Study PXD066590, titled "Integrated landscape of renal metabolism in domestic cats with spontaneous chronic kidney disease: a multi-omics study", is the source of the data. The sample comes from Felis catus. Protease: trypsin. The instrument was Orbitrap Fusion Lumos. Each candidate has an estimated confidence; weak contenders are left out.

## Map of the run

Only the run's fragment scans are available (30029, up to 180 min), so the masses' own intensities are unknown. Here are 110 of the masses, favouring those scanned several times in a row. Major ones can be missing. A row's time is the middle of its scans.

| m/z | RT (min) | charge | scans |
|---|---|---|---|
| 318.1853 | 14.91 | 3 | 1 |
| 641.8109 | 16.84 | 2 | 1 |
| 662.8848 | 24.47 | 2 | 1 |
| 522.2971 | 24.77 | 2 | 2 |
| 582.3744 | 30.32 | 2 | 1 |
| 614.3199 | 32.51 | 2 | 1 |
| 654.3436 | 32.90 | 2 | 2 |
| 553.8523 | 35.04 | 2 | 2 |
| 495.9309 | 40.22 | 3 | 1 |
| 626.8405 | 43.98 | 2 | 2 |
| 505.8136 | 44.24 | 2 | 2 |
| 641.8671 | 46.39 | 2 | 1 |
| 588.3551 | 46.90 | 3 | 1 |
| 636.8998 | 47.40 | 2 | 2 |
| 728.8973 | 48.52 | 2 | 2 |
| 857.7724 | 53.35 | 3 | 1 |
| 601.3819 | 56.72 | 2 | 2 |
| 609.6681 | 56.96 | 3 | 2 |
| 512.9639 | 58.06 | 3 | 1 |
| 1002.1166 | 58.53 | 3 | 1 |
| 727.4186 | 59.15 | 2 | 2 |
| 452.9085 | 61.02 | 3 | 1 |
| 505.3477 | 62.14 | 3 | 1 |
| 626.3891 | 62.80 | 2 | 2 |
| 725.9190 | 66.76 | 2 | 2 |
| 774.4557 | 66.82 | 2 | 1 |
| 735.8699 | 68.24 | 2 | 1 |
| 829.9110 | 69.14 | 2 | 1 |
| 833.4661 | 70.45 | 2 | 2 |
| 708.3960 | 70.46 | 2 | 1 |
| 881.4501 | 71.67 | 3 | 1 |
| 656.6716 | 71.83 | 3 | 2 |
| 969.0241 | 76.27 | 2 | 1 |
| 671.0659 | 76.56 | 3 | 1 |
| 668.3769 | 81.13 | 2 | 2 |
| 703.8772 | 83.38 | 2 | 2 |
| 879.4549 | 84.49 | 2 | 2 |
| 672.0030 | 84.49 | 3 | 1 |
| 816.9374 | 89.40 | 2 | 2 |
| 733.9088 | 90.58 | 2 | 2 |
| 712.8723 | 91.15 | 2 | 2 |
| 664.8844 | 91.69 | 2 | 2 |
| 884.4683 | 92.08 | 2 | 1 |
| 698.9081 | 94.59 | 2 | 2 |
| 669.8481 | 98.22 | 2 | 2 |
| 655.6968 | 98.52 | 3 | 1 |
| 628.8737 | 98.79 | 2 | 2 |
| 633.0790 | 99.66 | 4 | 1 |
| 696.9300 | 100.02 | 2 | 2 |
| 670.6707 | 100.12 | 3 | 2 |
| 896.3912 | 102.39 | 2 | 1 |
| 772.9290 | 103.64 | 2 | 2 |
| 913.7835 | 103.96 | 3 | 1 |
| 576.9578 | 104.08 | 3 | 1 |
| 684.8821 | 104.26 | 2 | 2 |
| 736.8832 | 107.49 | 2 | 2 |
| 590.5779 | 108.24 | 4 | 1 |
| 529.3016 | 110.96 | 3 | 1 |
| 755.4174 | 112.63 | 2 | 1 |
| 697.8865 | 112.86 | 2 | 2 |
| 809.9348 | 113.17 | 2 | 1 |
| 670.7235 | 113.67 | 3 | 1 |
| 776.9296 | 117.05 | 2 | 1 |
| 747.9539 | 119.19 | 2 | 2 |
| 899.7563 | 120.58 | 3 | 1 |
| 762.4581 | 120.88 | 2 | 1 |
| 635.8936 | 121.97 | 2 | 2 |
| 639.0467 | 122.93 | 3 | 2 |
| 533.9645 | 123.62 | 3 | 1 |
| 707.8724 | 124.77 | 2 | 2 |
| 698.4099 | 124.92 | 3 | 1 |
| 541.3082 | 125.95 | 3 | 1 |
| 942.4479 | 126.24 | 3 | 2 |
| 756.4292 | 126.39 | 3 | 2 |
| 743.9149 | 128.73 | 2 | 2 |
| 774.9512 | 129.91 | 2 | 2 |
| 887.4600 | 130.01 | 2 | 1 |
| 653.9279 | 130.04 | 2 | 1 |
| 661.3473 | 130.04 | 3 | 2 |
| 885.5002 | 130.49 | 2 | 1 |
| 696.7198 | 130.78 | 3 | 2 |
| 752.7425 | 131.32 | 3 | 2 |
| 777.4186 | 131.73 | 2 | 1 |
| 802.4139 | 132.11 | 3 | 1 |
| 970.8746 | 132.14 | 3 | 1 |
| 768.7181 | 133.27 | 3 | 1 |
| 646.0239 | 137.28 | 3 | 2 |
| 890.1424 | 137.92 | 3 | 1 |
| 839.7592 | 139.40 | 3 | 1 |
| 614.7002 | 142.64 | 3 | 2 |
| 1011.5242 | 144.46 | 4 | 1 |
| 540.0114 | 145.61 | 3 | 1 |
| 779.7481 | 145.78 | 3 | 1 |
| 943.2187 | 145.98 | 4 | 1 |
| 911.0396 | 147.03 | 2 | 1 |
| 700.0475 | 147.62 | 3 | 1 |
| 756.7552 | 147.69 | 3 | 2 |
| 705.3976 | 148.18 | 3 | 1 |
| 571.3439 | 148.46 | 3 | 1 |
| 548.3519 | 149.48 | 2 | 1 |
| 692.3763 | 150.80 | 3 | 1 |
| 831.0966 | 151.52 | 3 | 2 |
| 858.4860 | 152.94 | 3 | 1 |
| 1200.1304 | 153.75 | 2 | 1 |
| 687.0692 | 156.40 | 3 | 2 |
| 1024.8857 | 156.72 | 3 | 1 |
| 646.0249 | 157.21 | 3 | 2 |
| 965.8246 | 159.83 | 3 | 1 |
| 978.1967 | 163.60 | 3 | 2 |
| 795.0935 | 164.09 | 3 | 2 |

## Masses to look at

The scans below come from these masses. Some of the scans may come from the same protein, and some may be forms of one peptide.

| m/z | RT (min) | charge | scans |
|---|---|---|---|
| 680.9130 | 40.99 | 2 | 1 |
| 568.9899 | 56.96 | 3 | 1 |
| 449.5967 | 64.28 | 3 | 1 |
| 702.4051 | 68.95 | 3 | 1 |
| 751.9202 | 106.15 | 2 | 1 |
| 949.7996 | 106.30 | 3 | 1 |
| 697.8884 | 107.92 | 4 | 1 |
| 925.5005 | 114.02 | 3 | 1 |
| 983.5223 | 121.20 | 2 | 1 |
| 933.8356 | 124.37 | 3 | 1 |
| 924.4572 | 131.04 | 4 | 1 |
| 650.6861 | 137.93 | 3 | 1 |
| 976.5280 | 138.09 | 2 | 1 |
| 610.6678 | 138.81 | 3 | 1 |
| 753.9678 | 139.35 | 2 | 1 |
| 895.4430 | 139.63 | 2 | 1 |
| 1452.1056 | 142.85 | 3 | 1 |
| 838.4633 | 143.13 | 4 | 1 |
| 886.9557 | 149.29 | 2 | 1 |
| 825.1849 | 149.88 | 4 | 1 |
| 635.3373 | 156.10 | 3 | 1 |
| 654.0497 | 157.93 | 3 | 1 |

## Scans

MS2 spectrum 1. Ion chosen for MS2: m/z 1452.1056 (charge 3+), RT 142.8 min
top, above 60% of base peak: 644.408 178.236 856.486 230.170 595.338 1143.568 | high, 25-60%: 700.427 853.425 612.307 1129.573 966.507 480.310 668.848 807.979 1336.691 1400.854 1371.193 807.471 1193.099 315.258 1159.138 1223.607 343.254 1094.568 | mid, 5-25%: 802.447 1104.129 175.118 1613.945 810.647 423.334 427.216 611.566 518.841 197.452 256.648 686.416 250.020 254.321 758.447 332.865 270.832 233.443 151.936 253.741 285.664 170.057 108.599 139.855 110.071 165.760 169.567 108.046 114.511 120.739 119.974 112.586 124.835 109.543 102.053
First choice: (+229.16)-LHDEEIQELQAQIQ(+0.98)DQHVQIDVDVSK(+229.16)PDLTAALR
Confidence: 25%
Could also be: (+229.16)-LHDEEIQELQAQ(+0.98)IQDQHVQIDVDVSK(+229.16)PDLTAALR (prob. 25%); (+229.16)-LHDEEIQELQAQIQDQ(+0.98)HVQIDVDVSK(+229.16)PDLTAALR (prob. 20%); (+229.16)-LHDEEIQELQ(+0.98)AQIQDQHVQIDVDVSK(+229.16)PDLTAALR (prob. 10%)
Too few site-determining ions to place the modification firmly.
Source protein: Vimentin (VIM, A0ABI7YXG4), if the peptide is right
Fragment matches (first sequence):
y6	644.408
y8	856.486
whole tag	230.170
b3	595.338
b17^2+	1143.568
y11^2+	700.427
b5	853.425
b8^2+	612.307
b6	966.507
b2	480.310
b9^2+	668.848
y13^2+ iso1	807.979
b9	1336.691
b21^2+	1371.193
y13^2+	807.471
b18^2+	1193.099
a1	315.258
y19-NH3^2+	1159.138
b8	1223.607
b1	343.254
b7	1094.568
y1	175.118
y13	1613.945
b5^2+	427.216
Imm-H	110.071
Imm-E	102.053

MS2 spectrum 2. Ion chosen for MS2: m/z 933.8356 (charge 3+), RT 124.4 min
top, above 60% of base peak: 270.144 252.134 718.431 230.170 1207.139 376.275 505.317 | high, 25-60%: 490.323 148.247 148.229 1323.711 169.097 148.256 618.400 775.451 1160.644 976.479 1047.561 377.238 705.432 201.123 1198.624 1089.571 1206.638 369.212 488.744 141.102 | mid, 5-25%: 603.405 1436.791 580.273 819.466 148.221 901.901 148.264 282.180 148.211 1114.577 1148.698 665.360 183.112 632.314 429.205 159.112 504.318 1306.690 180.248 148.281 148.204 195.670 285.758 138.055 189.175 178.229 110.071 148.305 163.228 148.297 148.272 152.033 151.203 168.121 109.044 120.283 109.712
First choice: (+229.16)-EQSLDSSAQEIHRLRN(+0.98)SIEK(+229.16)
Confidence: 55%
Could also be: (+229.16)-EQSLDSSAQ(+0.98)EIHRLRNSIEK(+229.16) (prob. 10%)
Source protein: Centromere protein F (CENPF, A0ABI7WC87), if the peptide is right
Fragment matches (first sequence):
whole tag	230.170
y1	376.275
y2	505.317
y3	618.400
b7	976.479
y4	705.432
Imm-H	110.071

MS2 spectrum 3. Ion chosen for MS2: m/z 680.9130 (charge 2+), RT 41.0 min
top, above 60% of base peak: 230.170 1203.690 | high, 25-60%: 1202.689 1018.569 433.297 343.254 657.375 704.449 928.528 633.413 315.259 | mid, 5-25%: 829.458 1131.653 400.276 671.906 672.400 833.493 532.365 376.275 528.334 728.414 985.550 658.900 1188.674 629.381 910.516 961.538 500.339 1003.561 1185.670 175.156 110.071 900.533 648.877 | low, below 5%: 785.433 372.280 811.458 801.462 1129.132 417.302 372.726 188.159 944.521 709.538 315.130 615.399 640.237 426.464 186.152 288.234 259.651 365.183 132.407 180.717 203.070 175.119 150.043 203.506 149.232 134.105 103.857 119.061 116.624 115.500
First choice: (+229.16)-LGQEATVGK(+229.16)
Confidence: 99%
Source protein: ATP-citrate synthase (ACLY, A0ABI8A244)
Fragment matches:
whole tag	230.170
y8	1018.569
y2	433.297
b1	343.254
b4	657.375
y5	704.449
b7	928.528
y4	633.413
a1	315.259
b6	829.458
b2	400.276
prec-H2O^2+	671.906
prec-NH3^2+	672.400
y6	833.493
y3	532.365
y1	376.275
b3	528.334
b5	728.414
b8	985.550
a4	629.381
b7-H2O	910.516
a3	500.339
a7	900.533
a2	372.280
b6-H2O	811.458
a6	801.462
y7-NH3	944.521
internal-GQE	315.130
y4-H2O	615.399

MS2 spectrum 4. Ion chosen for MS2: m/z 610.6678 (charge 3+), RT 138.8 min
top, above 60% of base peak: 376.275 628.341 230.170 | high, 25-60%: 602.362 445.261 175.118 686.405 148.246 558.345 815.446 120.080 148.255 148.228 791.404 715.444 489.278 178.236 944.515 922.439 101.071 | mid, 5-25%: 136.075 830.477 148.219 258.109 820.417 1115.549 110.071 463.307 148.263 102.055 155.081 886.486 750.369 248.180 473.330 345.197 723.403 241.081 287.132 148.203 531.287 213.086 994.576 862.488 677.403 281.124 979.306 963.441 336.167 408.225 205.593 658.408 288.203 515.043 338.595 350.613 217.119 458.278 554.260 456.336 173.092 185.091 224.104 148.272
First choice: (+229.16)-NTLQEANDILSNLR
Confidence: 99%
Source protein: Laminin subunit gamma 1 (LAMC1, A0ABI7WDT1)
Fragment matches:
whole tag	230.170
y5	602.362
b2	445.261
y1	175.118
b4	686.405
b3	558.345
b5	815.446
y6	715.444
y4	489.278
y8	944.515
Imm-Q	101.071
y7	830.477
b8	1115.549
Imm-E	102.055
b6	886.486
a4	658.408
y2	288.203

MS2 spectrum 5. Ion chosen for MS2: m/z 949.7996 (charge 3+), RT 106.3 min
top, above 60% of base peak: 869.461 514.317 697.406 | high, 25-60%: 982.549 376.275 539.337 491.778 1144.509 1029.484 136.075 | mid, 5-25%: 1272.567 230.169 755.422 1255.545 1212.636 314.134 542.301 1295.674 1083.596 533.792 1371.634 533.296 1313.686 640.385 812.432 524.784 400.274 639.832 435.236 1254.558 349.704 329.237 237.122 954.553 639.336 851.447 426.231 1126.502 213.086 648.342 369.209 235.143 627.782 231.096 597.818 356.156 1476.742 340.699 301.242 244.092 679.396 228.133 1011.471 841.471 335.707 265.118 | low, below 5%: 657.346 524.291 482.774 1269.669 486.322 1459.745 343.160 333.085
First choice: (+229.16)-VANPSGNLTETYVQDC(+57.02)GDGTYK(+229.16)
Confidence: 95%
Source protein: Calponin-homology (CH) domain-containing protein (FLNA, A0ABI7VSR4)
Fragment matches:
b7	869.461
b3	514.317
y4	697.406
b8	982.549
y1	376.275
y2	539.337
y8	1144.509
y7	1029.484
Imm-Y	136.075
y9	1272.567
whole tag	230.169
b6	755.422
y9-NH3	1255.545
b10	1212.636
b11-H2O	1295.674
b9	1083.596
y10	1371.634
b11	1313.686
y3	640.385
y5	812.432
b2	400.274
y9-H2O	1254.558
b1	329.237
internal-TY-CO	237.122
a8	954.553
b7-H2O	851.447
y8-H2O	1126.502
internal-TE-H2O	213.086
y9-H2O^2+	627.782
internal-TE	231.096
internal-NPSG	356.156
b12	1476.742
a1	301.242
internal-QD	244.092
y4-H2O	679.396
internal-NL	228.133
y7-H2O	1011.471
a7	841.471
internal-TY	265.118
a3	486.322
internal-VQD	343.160
internal-DC(+57.02)G	333.085

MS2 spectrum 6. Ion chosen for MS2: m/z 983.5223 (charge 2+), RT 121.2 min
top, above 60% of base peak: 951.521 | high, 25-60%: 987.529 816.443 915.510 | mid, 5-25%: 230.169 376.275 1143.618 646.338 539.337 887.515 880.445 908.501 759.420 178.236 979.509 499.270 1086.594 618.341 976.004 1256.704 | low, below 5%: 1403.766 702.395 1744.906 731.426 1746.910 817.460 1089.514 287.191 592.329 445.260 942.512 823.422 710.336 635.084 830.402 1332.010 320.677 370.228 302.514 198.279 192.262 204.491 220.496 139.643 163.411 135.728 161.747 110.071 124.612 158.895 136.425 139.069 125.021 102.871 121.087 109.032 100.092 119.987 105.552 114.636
First choice: (+229.16)-GM(+15.99)EFLGVPSTYYK(+229.16)
Confidence: 99%
Source protein: 4-hydroxyphenylpyruvate dioxygenase (HPD, A0ABI7Z1G3)
Fragment matches:
a7	951.521
y6	987.529
b6-CH4SO	816.443
b7-CH4SO	915.510
whole tag	230.169
y1	376.275
y8	1143.618
b4-CH4SO	646.338
y2	539.337
b6	880.445
b5-CH4SO	759.420
b7	979.509
b3-CH4SO	499.270
y7	1086.594
y9	1256.704
y10	1403.766
y3	702.395
b1	287.191
b5	823.422
b4	710.336
b2-CH4SO	370.228

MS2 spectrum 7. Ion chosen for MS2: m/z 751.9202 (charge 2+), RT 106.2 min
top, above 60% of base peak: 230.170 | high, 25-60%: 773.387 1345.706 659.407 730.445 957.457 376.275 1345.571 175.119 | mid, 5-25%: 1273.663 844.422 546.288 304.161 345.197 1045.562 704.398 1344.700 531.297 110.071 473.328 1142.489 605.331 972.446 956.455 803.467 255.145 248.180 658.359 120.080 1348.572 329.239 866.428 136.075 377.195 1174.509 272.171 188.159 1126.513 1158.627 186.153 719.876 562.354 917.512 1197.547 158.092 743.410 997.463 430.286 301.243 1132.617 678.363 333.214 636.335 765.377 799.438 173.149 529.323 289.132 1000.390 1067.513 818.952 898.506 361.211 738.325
First choice: (+229.16)-DLAEDAPWK(+229.16)
Confidence: 90%
Source protein: Calponin-homology (CH) domain-containing protein (FLNA, A0ABI7VSR4)
Fragment matches:
whole tag	230.170
b5	773.387
y3	659.407
y4	730.445
y1	376.275
b6	844.422
b1	345.197
b4	658.359
y8	1158.627
y2	562.354
prec-NH3^2+	743.410
a2	430.286
b3	529.323

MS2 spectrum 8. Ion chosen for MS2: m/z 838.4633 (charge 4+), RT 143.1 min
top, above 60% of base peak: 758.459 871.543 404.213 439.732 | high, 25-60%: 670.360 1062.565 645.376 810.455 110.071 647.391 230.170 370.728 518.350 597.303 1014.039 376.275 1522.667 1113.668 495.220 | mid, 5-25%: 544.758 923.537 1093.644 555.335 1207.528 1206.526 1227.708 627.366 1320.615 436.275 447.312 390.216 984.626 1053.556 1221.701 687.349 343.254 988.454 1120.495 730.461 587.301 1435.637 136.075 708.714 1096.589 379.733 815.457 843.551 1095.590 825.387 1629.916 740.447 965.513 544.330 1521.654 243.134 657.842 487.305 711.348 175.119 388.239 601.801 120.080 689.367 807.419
First choice: none found

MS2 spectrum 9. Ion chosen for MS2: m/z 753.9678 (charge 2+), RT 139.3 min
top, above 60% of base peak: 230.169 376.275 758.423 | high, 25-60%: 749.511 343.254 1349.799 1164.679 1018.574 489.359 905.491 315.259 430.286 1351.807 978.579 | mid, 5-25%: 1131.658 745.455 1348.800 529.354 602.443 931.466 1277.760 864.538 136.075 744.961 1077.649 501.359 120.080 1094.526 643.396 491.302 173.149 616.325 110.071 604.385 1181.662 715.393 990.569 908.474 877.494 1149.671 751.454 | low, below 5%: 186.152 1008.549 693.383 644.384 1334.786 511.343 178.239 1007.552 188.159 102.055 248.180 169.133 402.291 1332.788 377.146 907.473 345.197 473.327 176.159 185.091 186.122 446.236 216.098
First choice: (+229.16)-ISVNDFIIK(+229.16)
Confidence: 99%
Source protein: Acetyltransferase component of pyruvate dehydrogenase complex (DLAT, A0ABI7ZC99)
Fragment matches:
whole tag	230.169
y1	376.275
b5	758.423
y4	749.511
b1	343.254
y8	1164.679
b7	1018.574
y2	489.359
b6	905.491
a1	315.259
b2	430.286
y6	978.579
b8	1131.658
prec-NH3^2+	745.455
b3	529.354
y3	602.443
y5	864.538
prec-H2O^2+	744.961
y7	1077.649
a3	501.359
Imm-F	120.080
b4	643.396
a6	877.494
b3-H2O	511.343
a2	402.291
internal-NDF	377.146

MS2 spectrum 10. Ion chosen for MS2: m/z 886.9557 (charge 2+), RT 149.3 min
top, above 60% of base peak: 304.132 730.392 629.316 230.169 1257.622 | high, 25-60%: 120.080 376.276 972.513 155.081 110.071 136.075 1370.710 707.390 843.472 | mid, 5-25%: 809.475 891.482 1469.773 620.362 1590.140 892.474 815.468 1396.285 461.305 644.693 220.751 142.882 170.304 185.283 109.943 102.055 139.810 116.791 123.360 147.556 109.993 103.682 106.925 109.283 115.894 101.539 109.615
First choice: (+229.16)-GNLTDLENNGIVPGM
Confidence: 90%
Source protein: 4-hydroxyphenylpyruvate dioxygenase (HPD, A0ABI7Z1G3)
Fragment matches:
y3	304.132
b5	730.392
whole tag	230.169
b10	1257.622
b7	972.513
b11	1370.710
b6	843.472
b12	1469.773
Imm-E	102.055

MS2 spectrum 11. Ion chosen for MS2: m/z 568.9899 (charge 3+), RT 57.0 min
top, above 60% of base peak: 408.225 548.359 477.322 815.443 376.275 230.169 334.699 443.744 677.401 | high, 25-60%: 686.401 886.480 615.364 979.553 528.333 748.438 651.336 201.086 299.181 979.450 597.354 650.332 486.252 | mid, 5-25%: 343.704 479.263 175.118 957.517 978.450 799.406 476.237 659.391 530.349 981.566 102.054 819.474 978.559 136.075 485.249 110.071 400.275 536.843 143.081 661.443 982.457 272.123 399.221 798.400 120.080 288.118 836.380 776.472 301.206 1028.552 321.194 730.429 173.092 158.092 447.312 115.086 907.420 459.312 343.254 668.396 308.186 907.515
First choice: (+229.16)-AVQSAEAAAEATK(+229.16)
Confidence: 99%
Source protein: Triokinase/FMN cyclase (TKFC, A0ABI8ABE6)
Fragment matches:
y3	548.359
y2	477.322
b6	815.443
y1	376.275
whole tag	230.169
y4	677.401
b5	686.401
b7	886.480
b4	615.364
b3	528.333
y5	748.438
internal-AE	201.086
b4-H2O	597.354
b8	957.517
y4-H2O	659.391
y3-H2O	530.349
Imm-E	102.054
y6	819.474
b2	400.275
internal-AA	143.081
internal-AEA	272.123
internal-SAE	288.118
b1	301.206
b9	1028.552
y5-H2O	730.429
internal-AT	173.092
internal-AA-CO	115.086
y2-H2O	459.312
b5-H2O	668.396

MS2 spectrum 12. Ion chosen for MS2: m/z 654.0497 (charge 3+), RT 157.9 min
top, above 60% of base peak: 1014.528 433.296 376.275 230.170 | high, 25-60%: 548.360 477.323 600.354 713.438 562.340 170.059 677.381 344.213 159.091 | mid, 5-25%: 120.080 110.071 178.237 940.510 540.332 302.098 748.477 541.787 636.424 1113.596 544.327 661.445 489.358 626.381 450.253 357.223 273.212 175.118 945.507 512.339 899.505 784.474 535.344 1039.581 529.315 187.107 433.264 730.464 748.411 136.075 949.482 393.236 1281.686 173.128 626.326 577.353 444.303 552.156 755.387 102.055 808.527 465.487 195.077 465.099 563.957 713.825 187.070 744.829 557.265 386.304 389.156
First choice: (+229.16)-GLEAIAN(+0.98)DVVSLATK(+229.16)
Confidence: 99%
Source protein: Acetyltransferase component of pyruvate dehydrogenase complex (DLAT, A0ABI7ZC99)
Fragment matches:
b8	1014.528
y1	376.275
whole tag	230.170
y3	548.360
y2	477.323
b4	600.354
b5	713.438
internal-AN(+0.98)D	302.098
y5	748.477
b9	1113.596
y4	661.445
b7	899.505
b6	784.474
b3	529.315
y5-H2O	730.464
b11-H2O	1281.686
Imm-E	102.055

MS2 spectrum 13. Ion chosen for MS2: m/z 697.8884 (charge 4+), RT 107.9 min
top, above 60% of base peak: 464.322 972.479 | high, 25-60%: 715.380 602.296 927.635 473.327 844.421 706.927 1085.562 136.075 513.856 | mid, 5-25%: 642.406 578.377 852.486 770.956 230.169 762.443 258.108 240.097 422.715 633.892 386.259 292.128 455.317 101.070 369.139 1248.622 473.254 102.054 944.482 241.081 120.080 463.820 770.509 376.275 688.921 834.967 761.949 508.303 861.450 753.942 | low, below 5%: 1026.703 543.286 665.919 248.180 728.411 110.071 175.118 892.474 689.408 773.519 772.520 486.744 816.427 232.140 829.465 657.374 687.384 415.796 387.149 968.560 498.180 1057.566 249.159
First choice: (+229.16)-NEELEQLYQEQEVPK(+229.16)PK(+229.16)
Confidence: 99%
Source protein: pyridoxal 5'-phosphate synthase (PNPO, A0ABI8AJ43)
Fragment matches:
y4^2+	464.322
b6	972.479
b4	715.380
b3	602.296
y4	927.635
y2	473.327
b5	844.421
y8^2+	706.927
b7	1085.562
Imm-Y	136.075
y5^2+	513.856
y7^2+	642.406
y6^2+	578.377
y10^2+	852.486
y9^2+	770.956
whole tag	230.169
y9-NH3^2+	762.443
internal-EQ	258.108
internal-EQ-H2O	240.097
y7-NH3^2+	633.892
internal-YQ	292.128
y2-H2O	455.317
Imm-Q	101.070
internal-EQE-H2O	369.139
b8	1248.622
b2	473.254
Imm-E	102.054
a6	944.482
y1	376.275
y9-H2O^2+	761.949
y5	1026.703
a5	816.427
a4	687.384
y3^2+	415.796
internal-EQE	387.149
a7	1057.566

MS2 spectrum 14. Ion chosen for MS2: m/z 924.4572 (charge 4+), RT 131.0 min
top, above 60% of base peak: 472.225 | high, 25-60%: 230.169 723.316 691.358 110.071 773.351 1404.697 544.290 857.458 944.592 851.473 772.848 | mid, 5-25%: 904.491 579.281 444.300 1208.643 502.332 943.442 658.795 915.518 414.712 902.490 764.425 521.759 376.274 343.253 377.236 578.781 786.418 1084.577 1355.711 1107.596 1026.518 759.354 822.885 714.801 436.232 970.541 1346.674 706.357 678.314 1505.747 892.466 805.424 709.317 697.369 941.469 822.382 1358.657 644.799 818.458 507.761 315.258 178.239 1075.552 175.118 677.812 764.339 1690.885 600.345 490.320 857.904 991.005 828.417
First choice: (+229.16)-ANEFHDVNC(+57.02)EVVAVSVDSHFTHLAWINTPR at M+1
Confidence: 99%
Source protein: Thioredoxin-dependent peroxide reductase, mitochondrial (PRDX3, A0ABI7WRS3)
Fragment matches:
b6^2+	472.225
whole tag	230.169
b10^2+	723.316
b4	691.358
Imm-H	110.071
b11^2+ iso1	773.351
b3	544.290
y7	857.458
b11^2+	772.848
b8^2+ iso1	579.281
y10	1208.643
b6	943.442
b9^2+	658.795
b5^2+	414.712
b7^2+	521.759
b8^2+	578.781
y6	786.418
y11	1355.711
y9	1107.596
b12^2+ iso1	822.885
b10-NH3^2+	714.801
y8	970.541
b12^2+	822.382
y19^2+	1075.552
y1	175.118
b11-NH3^2+	764.339
y5	600.345
b13^2+	857.904
b5	828.417

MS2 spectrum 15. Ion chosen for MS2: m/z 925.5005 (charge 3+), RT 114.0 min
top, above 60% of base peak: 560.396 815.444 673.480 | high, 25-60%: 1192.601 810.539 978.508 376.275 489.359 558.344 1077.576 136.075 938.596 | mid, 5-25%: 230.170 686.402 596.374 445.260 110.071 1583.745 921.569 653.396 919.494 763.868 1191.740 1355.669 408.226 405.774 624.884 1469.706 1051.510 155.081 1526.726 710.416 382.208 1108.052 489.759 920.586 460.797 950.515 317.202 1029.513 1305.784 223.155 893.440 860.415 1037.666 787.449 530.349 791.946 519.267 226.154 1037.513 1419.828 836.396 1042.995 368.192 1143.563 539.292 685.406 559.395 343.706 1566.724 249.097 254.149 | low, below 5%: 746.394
First choice: (+229.16)-SQIQEYVDYNGGPGVQHIALK(+229.16)
Confidence: 99%
Source protein: 4-hydroxyphenylpyruvate dioxygenase (HPD, A0ABI7Z1G3)
Fragment matches:
y3	560.396
b5	815.444
y4	673.480
b8	1192.601
y5	810.539
b6	978.508
y1	376.275
y2	489.359
b3	558.344
b7	1077.576
Imm-Y	136.075
y6	938.596
whole tag	230.170
b4	686.402
y9^2+	596.374
b2	445.260
Imm-H	110.071
b12	1583.745
y6-NH3	921.569
y11^2+	653.396
prec-H2O^3+	919.494
y9	1191.740
b9	1355.669
y5^2+	405.774
y10^2+	624.884
b10	1469.706
b17^2+	1051.510
internal-GP	155.081
b11	1526.726
y12^2+	710.416
internal-PGVQ	382.208
b18^2+	1108.052
a6	950.515
b1	317.202
y11	1305.784
y7	1037.666
a5	787.449
a3	530.349
y13^2+	791.946
internal-PGVQH	519.267
y12	1419.828
b17-NH3^2+	1042.995
b19^2+	1143.563
b12-NH3	1566.724
internal-PGV	254.149

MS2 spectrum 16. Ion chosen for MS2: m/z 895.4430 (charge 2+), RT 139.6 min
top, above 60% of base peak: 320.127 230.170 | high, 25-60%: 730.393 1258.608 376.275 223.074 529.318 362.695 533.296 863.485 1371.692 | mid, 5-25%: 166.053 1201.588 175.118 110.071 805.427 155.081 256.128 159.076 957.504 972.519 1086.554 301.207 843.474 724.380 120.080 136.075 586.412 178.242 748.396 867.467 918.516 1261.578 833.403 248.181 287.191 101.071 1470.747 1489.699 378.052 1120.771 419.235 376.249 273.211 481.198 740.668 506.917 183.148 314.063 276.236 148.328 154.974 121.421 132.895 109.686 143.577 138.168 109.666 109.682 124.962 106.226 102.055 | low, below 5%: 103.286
Compared with scan 10, this peptide measures about 16.97 Da heavier. Recurring here: that scan's b5, b6 and b7.
First choice: (+229.16)-GNLTDLENN(+0.98)GIVPGM(+15.99)
Confidence: 98%
Source protein: 4-hydroxyphenylpyruvate dioxygenase (HPD, A0ABI7Z1G3)
Fragment matches:
y3	320.127
whole tag	230.170
b5	730.393
b10	1258.608
y2	223.074
b11	1371.692
y1	166.053
b9	1201.588
y3-CH4SO	256.128
y2-CH4SO	159.076
b7	972.519
b8	1086.554
b6	843.474
b1	287.191
b12	1470.747
Imm-E	102.055

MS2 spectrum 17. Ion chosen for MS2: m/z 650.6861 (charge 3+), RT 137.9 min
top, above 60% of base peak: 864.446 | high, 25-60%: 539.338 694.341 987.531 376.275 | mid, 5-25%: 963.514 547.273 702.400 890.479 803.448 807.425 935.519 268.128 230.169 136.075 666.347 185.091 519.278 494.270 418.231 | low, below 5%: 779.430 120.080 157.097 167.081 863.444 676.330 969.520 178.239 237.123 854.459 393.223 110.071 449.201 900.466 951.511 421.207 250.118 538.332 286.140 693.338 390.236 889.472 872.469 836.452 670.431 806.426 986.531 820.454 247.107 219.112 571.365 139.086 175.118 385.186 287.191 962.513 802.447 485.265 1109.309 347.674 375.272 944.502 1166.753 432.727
Against scan 6, this peptide measures about 15.99 Da lighter. The peaks in common include that scan's b1, y1, y2, y3 and y6. Shifted by that mass: that scan's b4 to 694.341, b5 to 807.425, b6 to 864.446, b7 to 963.514.
First choice: (+229.16)-GMEFLGVPSTYYK(+229.16)
Confidence: 99%
Source protein: 4-hydroxyphenylpyruvate dioxygenase (HPD, A0ABI7Z1G3)
Fragment matches:
b6	864.446
y2	539.338
b4	694.341
y6	987.531
y1	376.275
b7	963.514
b3	547.273
y3	702.400
y5	890.479
y4	803.448
b5	807.425
a7	935.519
internal-PST-H2O	268.128
whole tag	230.169
Imm-Y	136.075
a4	666.347
internal-PS	185.091
a3	519.278
y6^2+	494.270
b2	418.231
a5	779.430
Imm-F	120.080
internal-GV	157.097
internal-PS-H2O	167.081
b4-H2O	676.330
y6-H2O	969.520
y4-H2O^2+	393.223
internal-PSTY	449.201
internal-PST	286.140
a2	390.236
y5-H2O	872.469
a6	836.452
b1	287.191
y6-H2O^2+	485.265

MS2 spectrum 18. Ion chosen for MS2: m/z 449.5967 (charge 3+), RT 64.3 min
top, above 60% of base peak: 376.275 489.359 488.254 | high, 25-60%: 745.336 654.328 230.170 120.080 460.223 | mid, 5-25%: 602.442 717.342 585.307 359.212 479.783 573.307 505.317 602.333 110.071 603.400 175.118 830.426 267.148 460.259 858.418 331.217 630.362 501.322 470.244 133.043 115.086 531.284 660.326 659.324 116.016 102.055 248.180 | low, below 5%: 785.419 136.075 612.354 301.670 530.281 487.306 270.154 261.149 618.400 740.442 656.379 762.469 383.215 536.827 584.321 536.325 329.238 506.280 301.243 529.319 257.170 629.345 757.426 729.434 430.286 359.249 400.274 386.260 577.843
First choice: (+229.16)-EEPC(+57.02)LLK(+229.16)
Confidence: 98%
Source protein: Calponin-homology (CH) domain-containing protein (FLNA, A0ABI7VSR4)
Fragment matches:
y1	376.275
y2	489.359
b2	488.254
b4	745.336
whole tag	230.170
y3	602.442
a4	717.342
b3	585.307
b1	359.212
a5	830.426
a2	460.259
b5	858.418
a1	331.217
b2-H2O	470.244
Imm-C(cam)	133.043
Imm-E	102.055
y4	762.469
y1-NH3	359.249
Apparently also in the isolation window: (+229.16)-DDIIEFAHR (3+, m/z 448.91): y1 175.118, y3 383.215, b2 460.223, y4 530.281, b3 573.307, y5 659.324

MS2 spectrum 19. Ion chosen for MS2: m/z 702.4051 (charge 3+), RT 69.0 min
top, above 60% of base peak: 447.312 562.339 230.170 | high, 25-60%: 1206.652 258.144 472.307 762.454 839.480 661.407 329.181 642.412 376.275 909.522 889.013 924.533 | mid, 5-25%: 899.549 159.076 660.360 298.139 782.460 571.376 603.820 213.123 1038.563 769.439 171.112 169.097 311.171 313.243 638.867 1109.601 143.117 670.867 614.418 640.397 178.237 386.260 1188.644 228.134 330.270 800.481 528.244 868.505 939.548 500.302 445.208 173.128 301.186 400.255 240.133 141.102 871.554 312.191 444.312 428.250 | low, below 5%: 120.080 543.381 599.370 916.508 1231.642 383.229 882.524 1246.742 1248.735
First choice: TGVAVNK(+229.16)PAEFTVDAK(+229.16)
Confidence: 99%
Source protein: Calponin-homology (CH) domain-containing protein (FLNA, A0ABI7VSR4)
Fragment matches:
y2	447.312
y3	562.339
whole tag	230.170
y9	1206.652
b3	258.144
internal-NK(+229.16)	472.307
y5	762.454
y11^2+	839.480
y4	661.407
b4	329.181
internal-AVNK(+229.16)	642.412
y1	376.275
y6	909.522
y12^2+	889.013
y13^2+	924.533
b7	899.549
b2	159.076
internal-PAE	298.139
y10^2+	782.460
internal-VNK(+229.16)	571.376
y7	1038.563
internal-VA	171.112
internal-PA	169.097
b4-H2O	311.171
y8	1109.601
internal-VA-CO	143.117
internal-NK(+229.16)PA	640.397
y9-H2O	1188.644
internal-GVA	228.134
internal-PAEF	445.208
a4	301.186
a5	400.255
b3-H2O	240.133
internal-PA-CO	141.102
a7	871.554
internal-NK(+229.16)-CO	444.312
b5	428.250
Imm-F	120.080
b7-NH3	882.524

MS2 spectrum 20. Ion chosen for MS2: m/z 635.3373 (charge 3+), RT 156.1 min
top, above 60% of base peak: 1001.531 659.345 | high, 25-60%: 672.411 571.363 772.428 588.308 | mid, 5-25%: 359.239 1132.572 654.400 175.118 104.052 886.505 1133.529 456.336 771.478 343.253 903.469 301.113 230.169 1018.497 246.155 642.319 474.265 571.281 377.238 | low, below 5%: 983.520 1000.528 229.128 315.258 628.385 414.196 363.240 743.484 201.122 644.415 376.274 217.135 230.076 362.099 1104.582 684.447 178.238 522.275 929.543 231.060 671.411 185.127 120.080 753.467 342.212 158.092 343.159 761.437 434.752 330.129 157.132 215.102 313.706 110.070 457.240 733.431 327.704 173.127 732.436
First choice: (+229.16)-LLDTVDDMLANDIAR
Confidence: 99%
Source protein: EH domain-containing protein 1 (MAP4K2, A0ABI8AQW1)
Fragment matches:
b7	1001.531
y6	659.345
b4	672.411
b3	571.363
y7	772.428
y5	588.308
y3	359.239
b8	1132.572
b4-H2O	654.400
y1	175.118
Imm-M	104.052
b6	886.505
y10	1133.529
b2	456.336
b5	771.478
b1	343.253
y8	903.469
internal-AND	301.113
whole tag	230.169
y9	1018.497
y2	246.155
y6-NH3	642.319
y4	474.265
y5-NH3	571.281
b7-H2O	983.520
y2-NH3	229.128
a1	315.258
internal-LAND	414.196
a5	743.484
internal-TV	201.122
a4	644.415
internal-ND	230.076
internal-DDM	362.099
a8	1104.582
internal-DD	231.060
internal-LA	185.127
b5-H2O	753.467
y3-NH3	342.212
y1-NH3	158.092
internal-NDI	343.159
internal-VDD	330.129
internal-LA-CO	157.132
internal-VD	215.102
y4-NH3	457.240
internal-TV-CO	173.127

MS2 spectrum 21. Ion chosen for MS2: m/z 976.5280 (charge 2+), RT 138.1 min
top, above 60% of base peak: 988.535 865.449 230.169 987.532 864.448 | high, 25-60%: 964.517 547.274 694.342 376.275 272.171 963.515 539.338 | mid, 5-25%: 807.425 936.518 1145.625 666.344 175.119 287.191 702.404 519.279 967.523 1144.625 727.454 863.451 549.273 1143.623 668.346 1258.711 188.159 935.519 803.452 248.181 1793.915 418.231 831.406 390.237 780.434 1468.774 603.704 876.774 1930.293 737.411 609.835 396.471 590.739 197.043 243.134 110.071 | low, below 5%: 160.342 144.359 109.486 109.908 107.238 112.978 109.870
First choice: (+229.16)-GMEFLGVPSTYYK(+229.16) at M+2
Confidence: 99%
Source protein: 4-hydroxyphenylpyruvate dioxygenase (HPD, A0ABI7Z1G3)
Fragment matches:
y6 iso1	988.535
b6 iso1	865.449
whole tag	230.169
y6	987.532
b6	864.448
b7 iso1	964.517
b3	547.274
b4	694.342
y1	376.275
b7	963.515
y2	539.338
b5	807.425
a7 iso1	936.518
y8 iso2	1145.625
a4	666.344
b1	287.191
y3	702.404
a3	519.279
y8 iso1	1144.625
y8	1143.623
a7	935.519
y4	803.452
b2	418.231
a2	390.237

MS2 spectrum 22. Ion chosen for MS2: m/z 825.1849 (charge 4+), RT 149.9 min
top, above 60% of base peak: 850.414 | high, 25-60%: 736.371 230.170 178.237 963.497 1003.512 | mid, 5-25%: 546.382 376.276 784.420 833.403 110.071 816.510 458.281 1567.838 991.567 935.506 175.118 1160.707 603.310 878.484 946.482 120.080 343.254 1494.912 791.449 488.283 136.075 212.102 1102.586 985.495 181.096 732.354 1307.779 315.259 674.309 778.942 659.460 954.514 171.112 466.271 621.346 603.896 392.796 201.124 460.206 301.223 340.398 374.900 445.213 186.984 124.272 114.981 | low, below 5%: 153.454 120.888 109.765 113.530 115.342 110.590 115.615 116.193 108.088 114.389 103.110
First choice: (+229.16)-LDYDNIPTVVFSHPPIGTVGLTEDEAIR
Confidence: 99%
Source protein: Glutathione-disulfide reductase (A0ABI7YTM7)
Fragment matches:
b5	850.414
b4	736.371
whole tag	230.170
b6	963.497
y9	1003.512
y15^2+	784.420
y7	833.403
Imm-H	110.071
b2	458.281
y15	1567.838
a6	935.506
y1	175.118
y5	603.310
y8	946.482
Imm-F	120.080
b1	343.254
y4	488.283
Imm-Y	136.075
y10	1102.586
y9-H2O	985.495
y6	732.354
a1	315.259
internal-IG	171.112
b3	621.346
internal-TV	201.124

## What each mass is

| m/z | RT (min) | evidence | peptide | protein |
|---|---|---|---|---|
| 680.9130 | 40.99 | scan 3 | (+229.16)-LGQEATVGK(+229.16) | ACLY |
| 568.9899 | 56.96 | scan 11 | (+229.16)-AVQSAEAAAEATK(+229.16) | TKFC |
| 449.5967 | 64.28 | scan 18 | (+229.16)-EEPC(+57.02)LLK(+229.16) | FLNA |
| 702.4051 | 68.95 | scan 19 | TGVAVNK(+229.16)PAEFTVDAK(+229.16) | FLNA |
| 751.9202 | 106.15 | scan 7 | (+229.16)-DLAEDAPWK(+229.16) | FLNA |
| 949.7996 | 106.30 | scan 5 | (+229.16)-VANPSGNLTETYVQDC(+57.02)GDGTYK(+229.16) | FLNA |
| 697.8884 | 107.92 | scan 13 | (+229.16)-NEELEQLYQEQEVPK(+229.16)PK(+229.16) | PNPO |
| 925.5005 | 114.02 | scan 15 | (+229.16)-SQIQEYVDYNGGPGVQHIALK(+229.16) | HPD |
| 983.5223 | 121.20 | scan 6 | (+229.16)-GM(+15.99)EFLGVPSTYYK(+229.16) | HPD |
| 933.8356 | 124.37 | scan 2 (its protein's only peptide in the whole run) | (+229.16)-EQSLDSSAQEIHRLRN(+0.98)SIEK(+229.16) (uncertain) | CENPF, if the peptide is right (rests on one peptide) |
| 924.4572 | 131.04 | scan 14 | (+229.16)-ANEFHDVNC(+57.02)EVVAVSVDSHFTHLAWINTPR at M+1 | PRDX3 |
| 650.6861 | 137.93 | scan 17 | (+229.16)-GMEFLGVPSTYYK(+229.16) | HPD |
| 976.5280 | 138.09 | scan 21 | (+229.16)-GMEFLGVPSTYYK(+229.16) at M+2 | HPD |
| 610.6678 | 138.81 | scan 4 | (+229.16)-NTLQEANDILSNLR | LAMC1 |
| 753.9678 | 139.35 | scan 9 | (+229.16)-ISVNDFIIK(+229.16) | DLAT |
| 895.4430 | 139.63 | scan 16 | (+229.16)-GNLTDLENN(+0.98)GIVPGM(+15.99) | HPD |
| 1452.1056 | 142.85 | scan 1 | (+229.16)-LHDEEIQELQAQIQ(+0.98)DQHVQIDVDVSK(+229.16)PDLTAALR (only a guess) | VIM, if the peptide is right |
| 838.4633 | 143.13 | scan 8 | unknown | - |
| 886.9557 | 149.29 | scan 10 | (+229.16)-GNLTDLENNGIVPGM | HPD |
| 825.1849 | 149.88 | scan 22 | (+229.16)-LDYDNIPTVVFSHPPIGTVGLTEDEAIR | Glutathione-disulfide reductase (A0ABI7YTM7) |
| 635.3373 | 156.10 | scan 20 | (+229.16)-LLDTVDDMLANDIAR | MAP4K2 |
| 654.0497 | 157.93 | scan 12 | (+229.16)-GLEAIAN(+0.98)DVVSLATK(+229.16) | DLAT |

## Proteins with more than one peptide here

- Scans 5, 7, 18 and 19: 4 peptides of Calponin-homology (CH) domain-containing protein (FLNA, A0ABI7VSR4). These scans cover residues 34-42, 685-700, 1297-1318 and 1994-2000 of its 2647 residues.
- Scans 6, 10, 15, 16, 17 and 21: 3 peptides of 4-hydroxyphenylpyruvate dioxygenase (HPD, A0ABI7Z1G3). These scans cover residues 250-270, 285-297 and 379-393 of its 393 residues.
- Scans 9 and 12: 2 peptides of Acetyltransferase component of pyruvate dehydrogenase complex (DLAT, A0ABI7ZC99). These scans cover residues 474-482 and 533-547 of its 647 residues.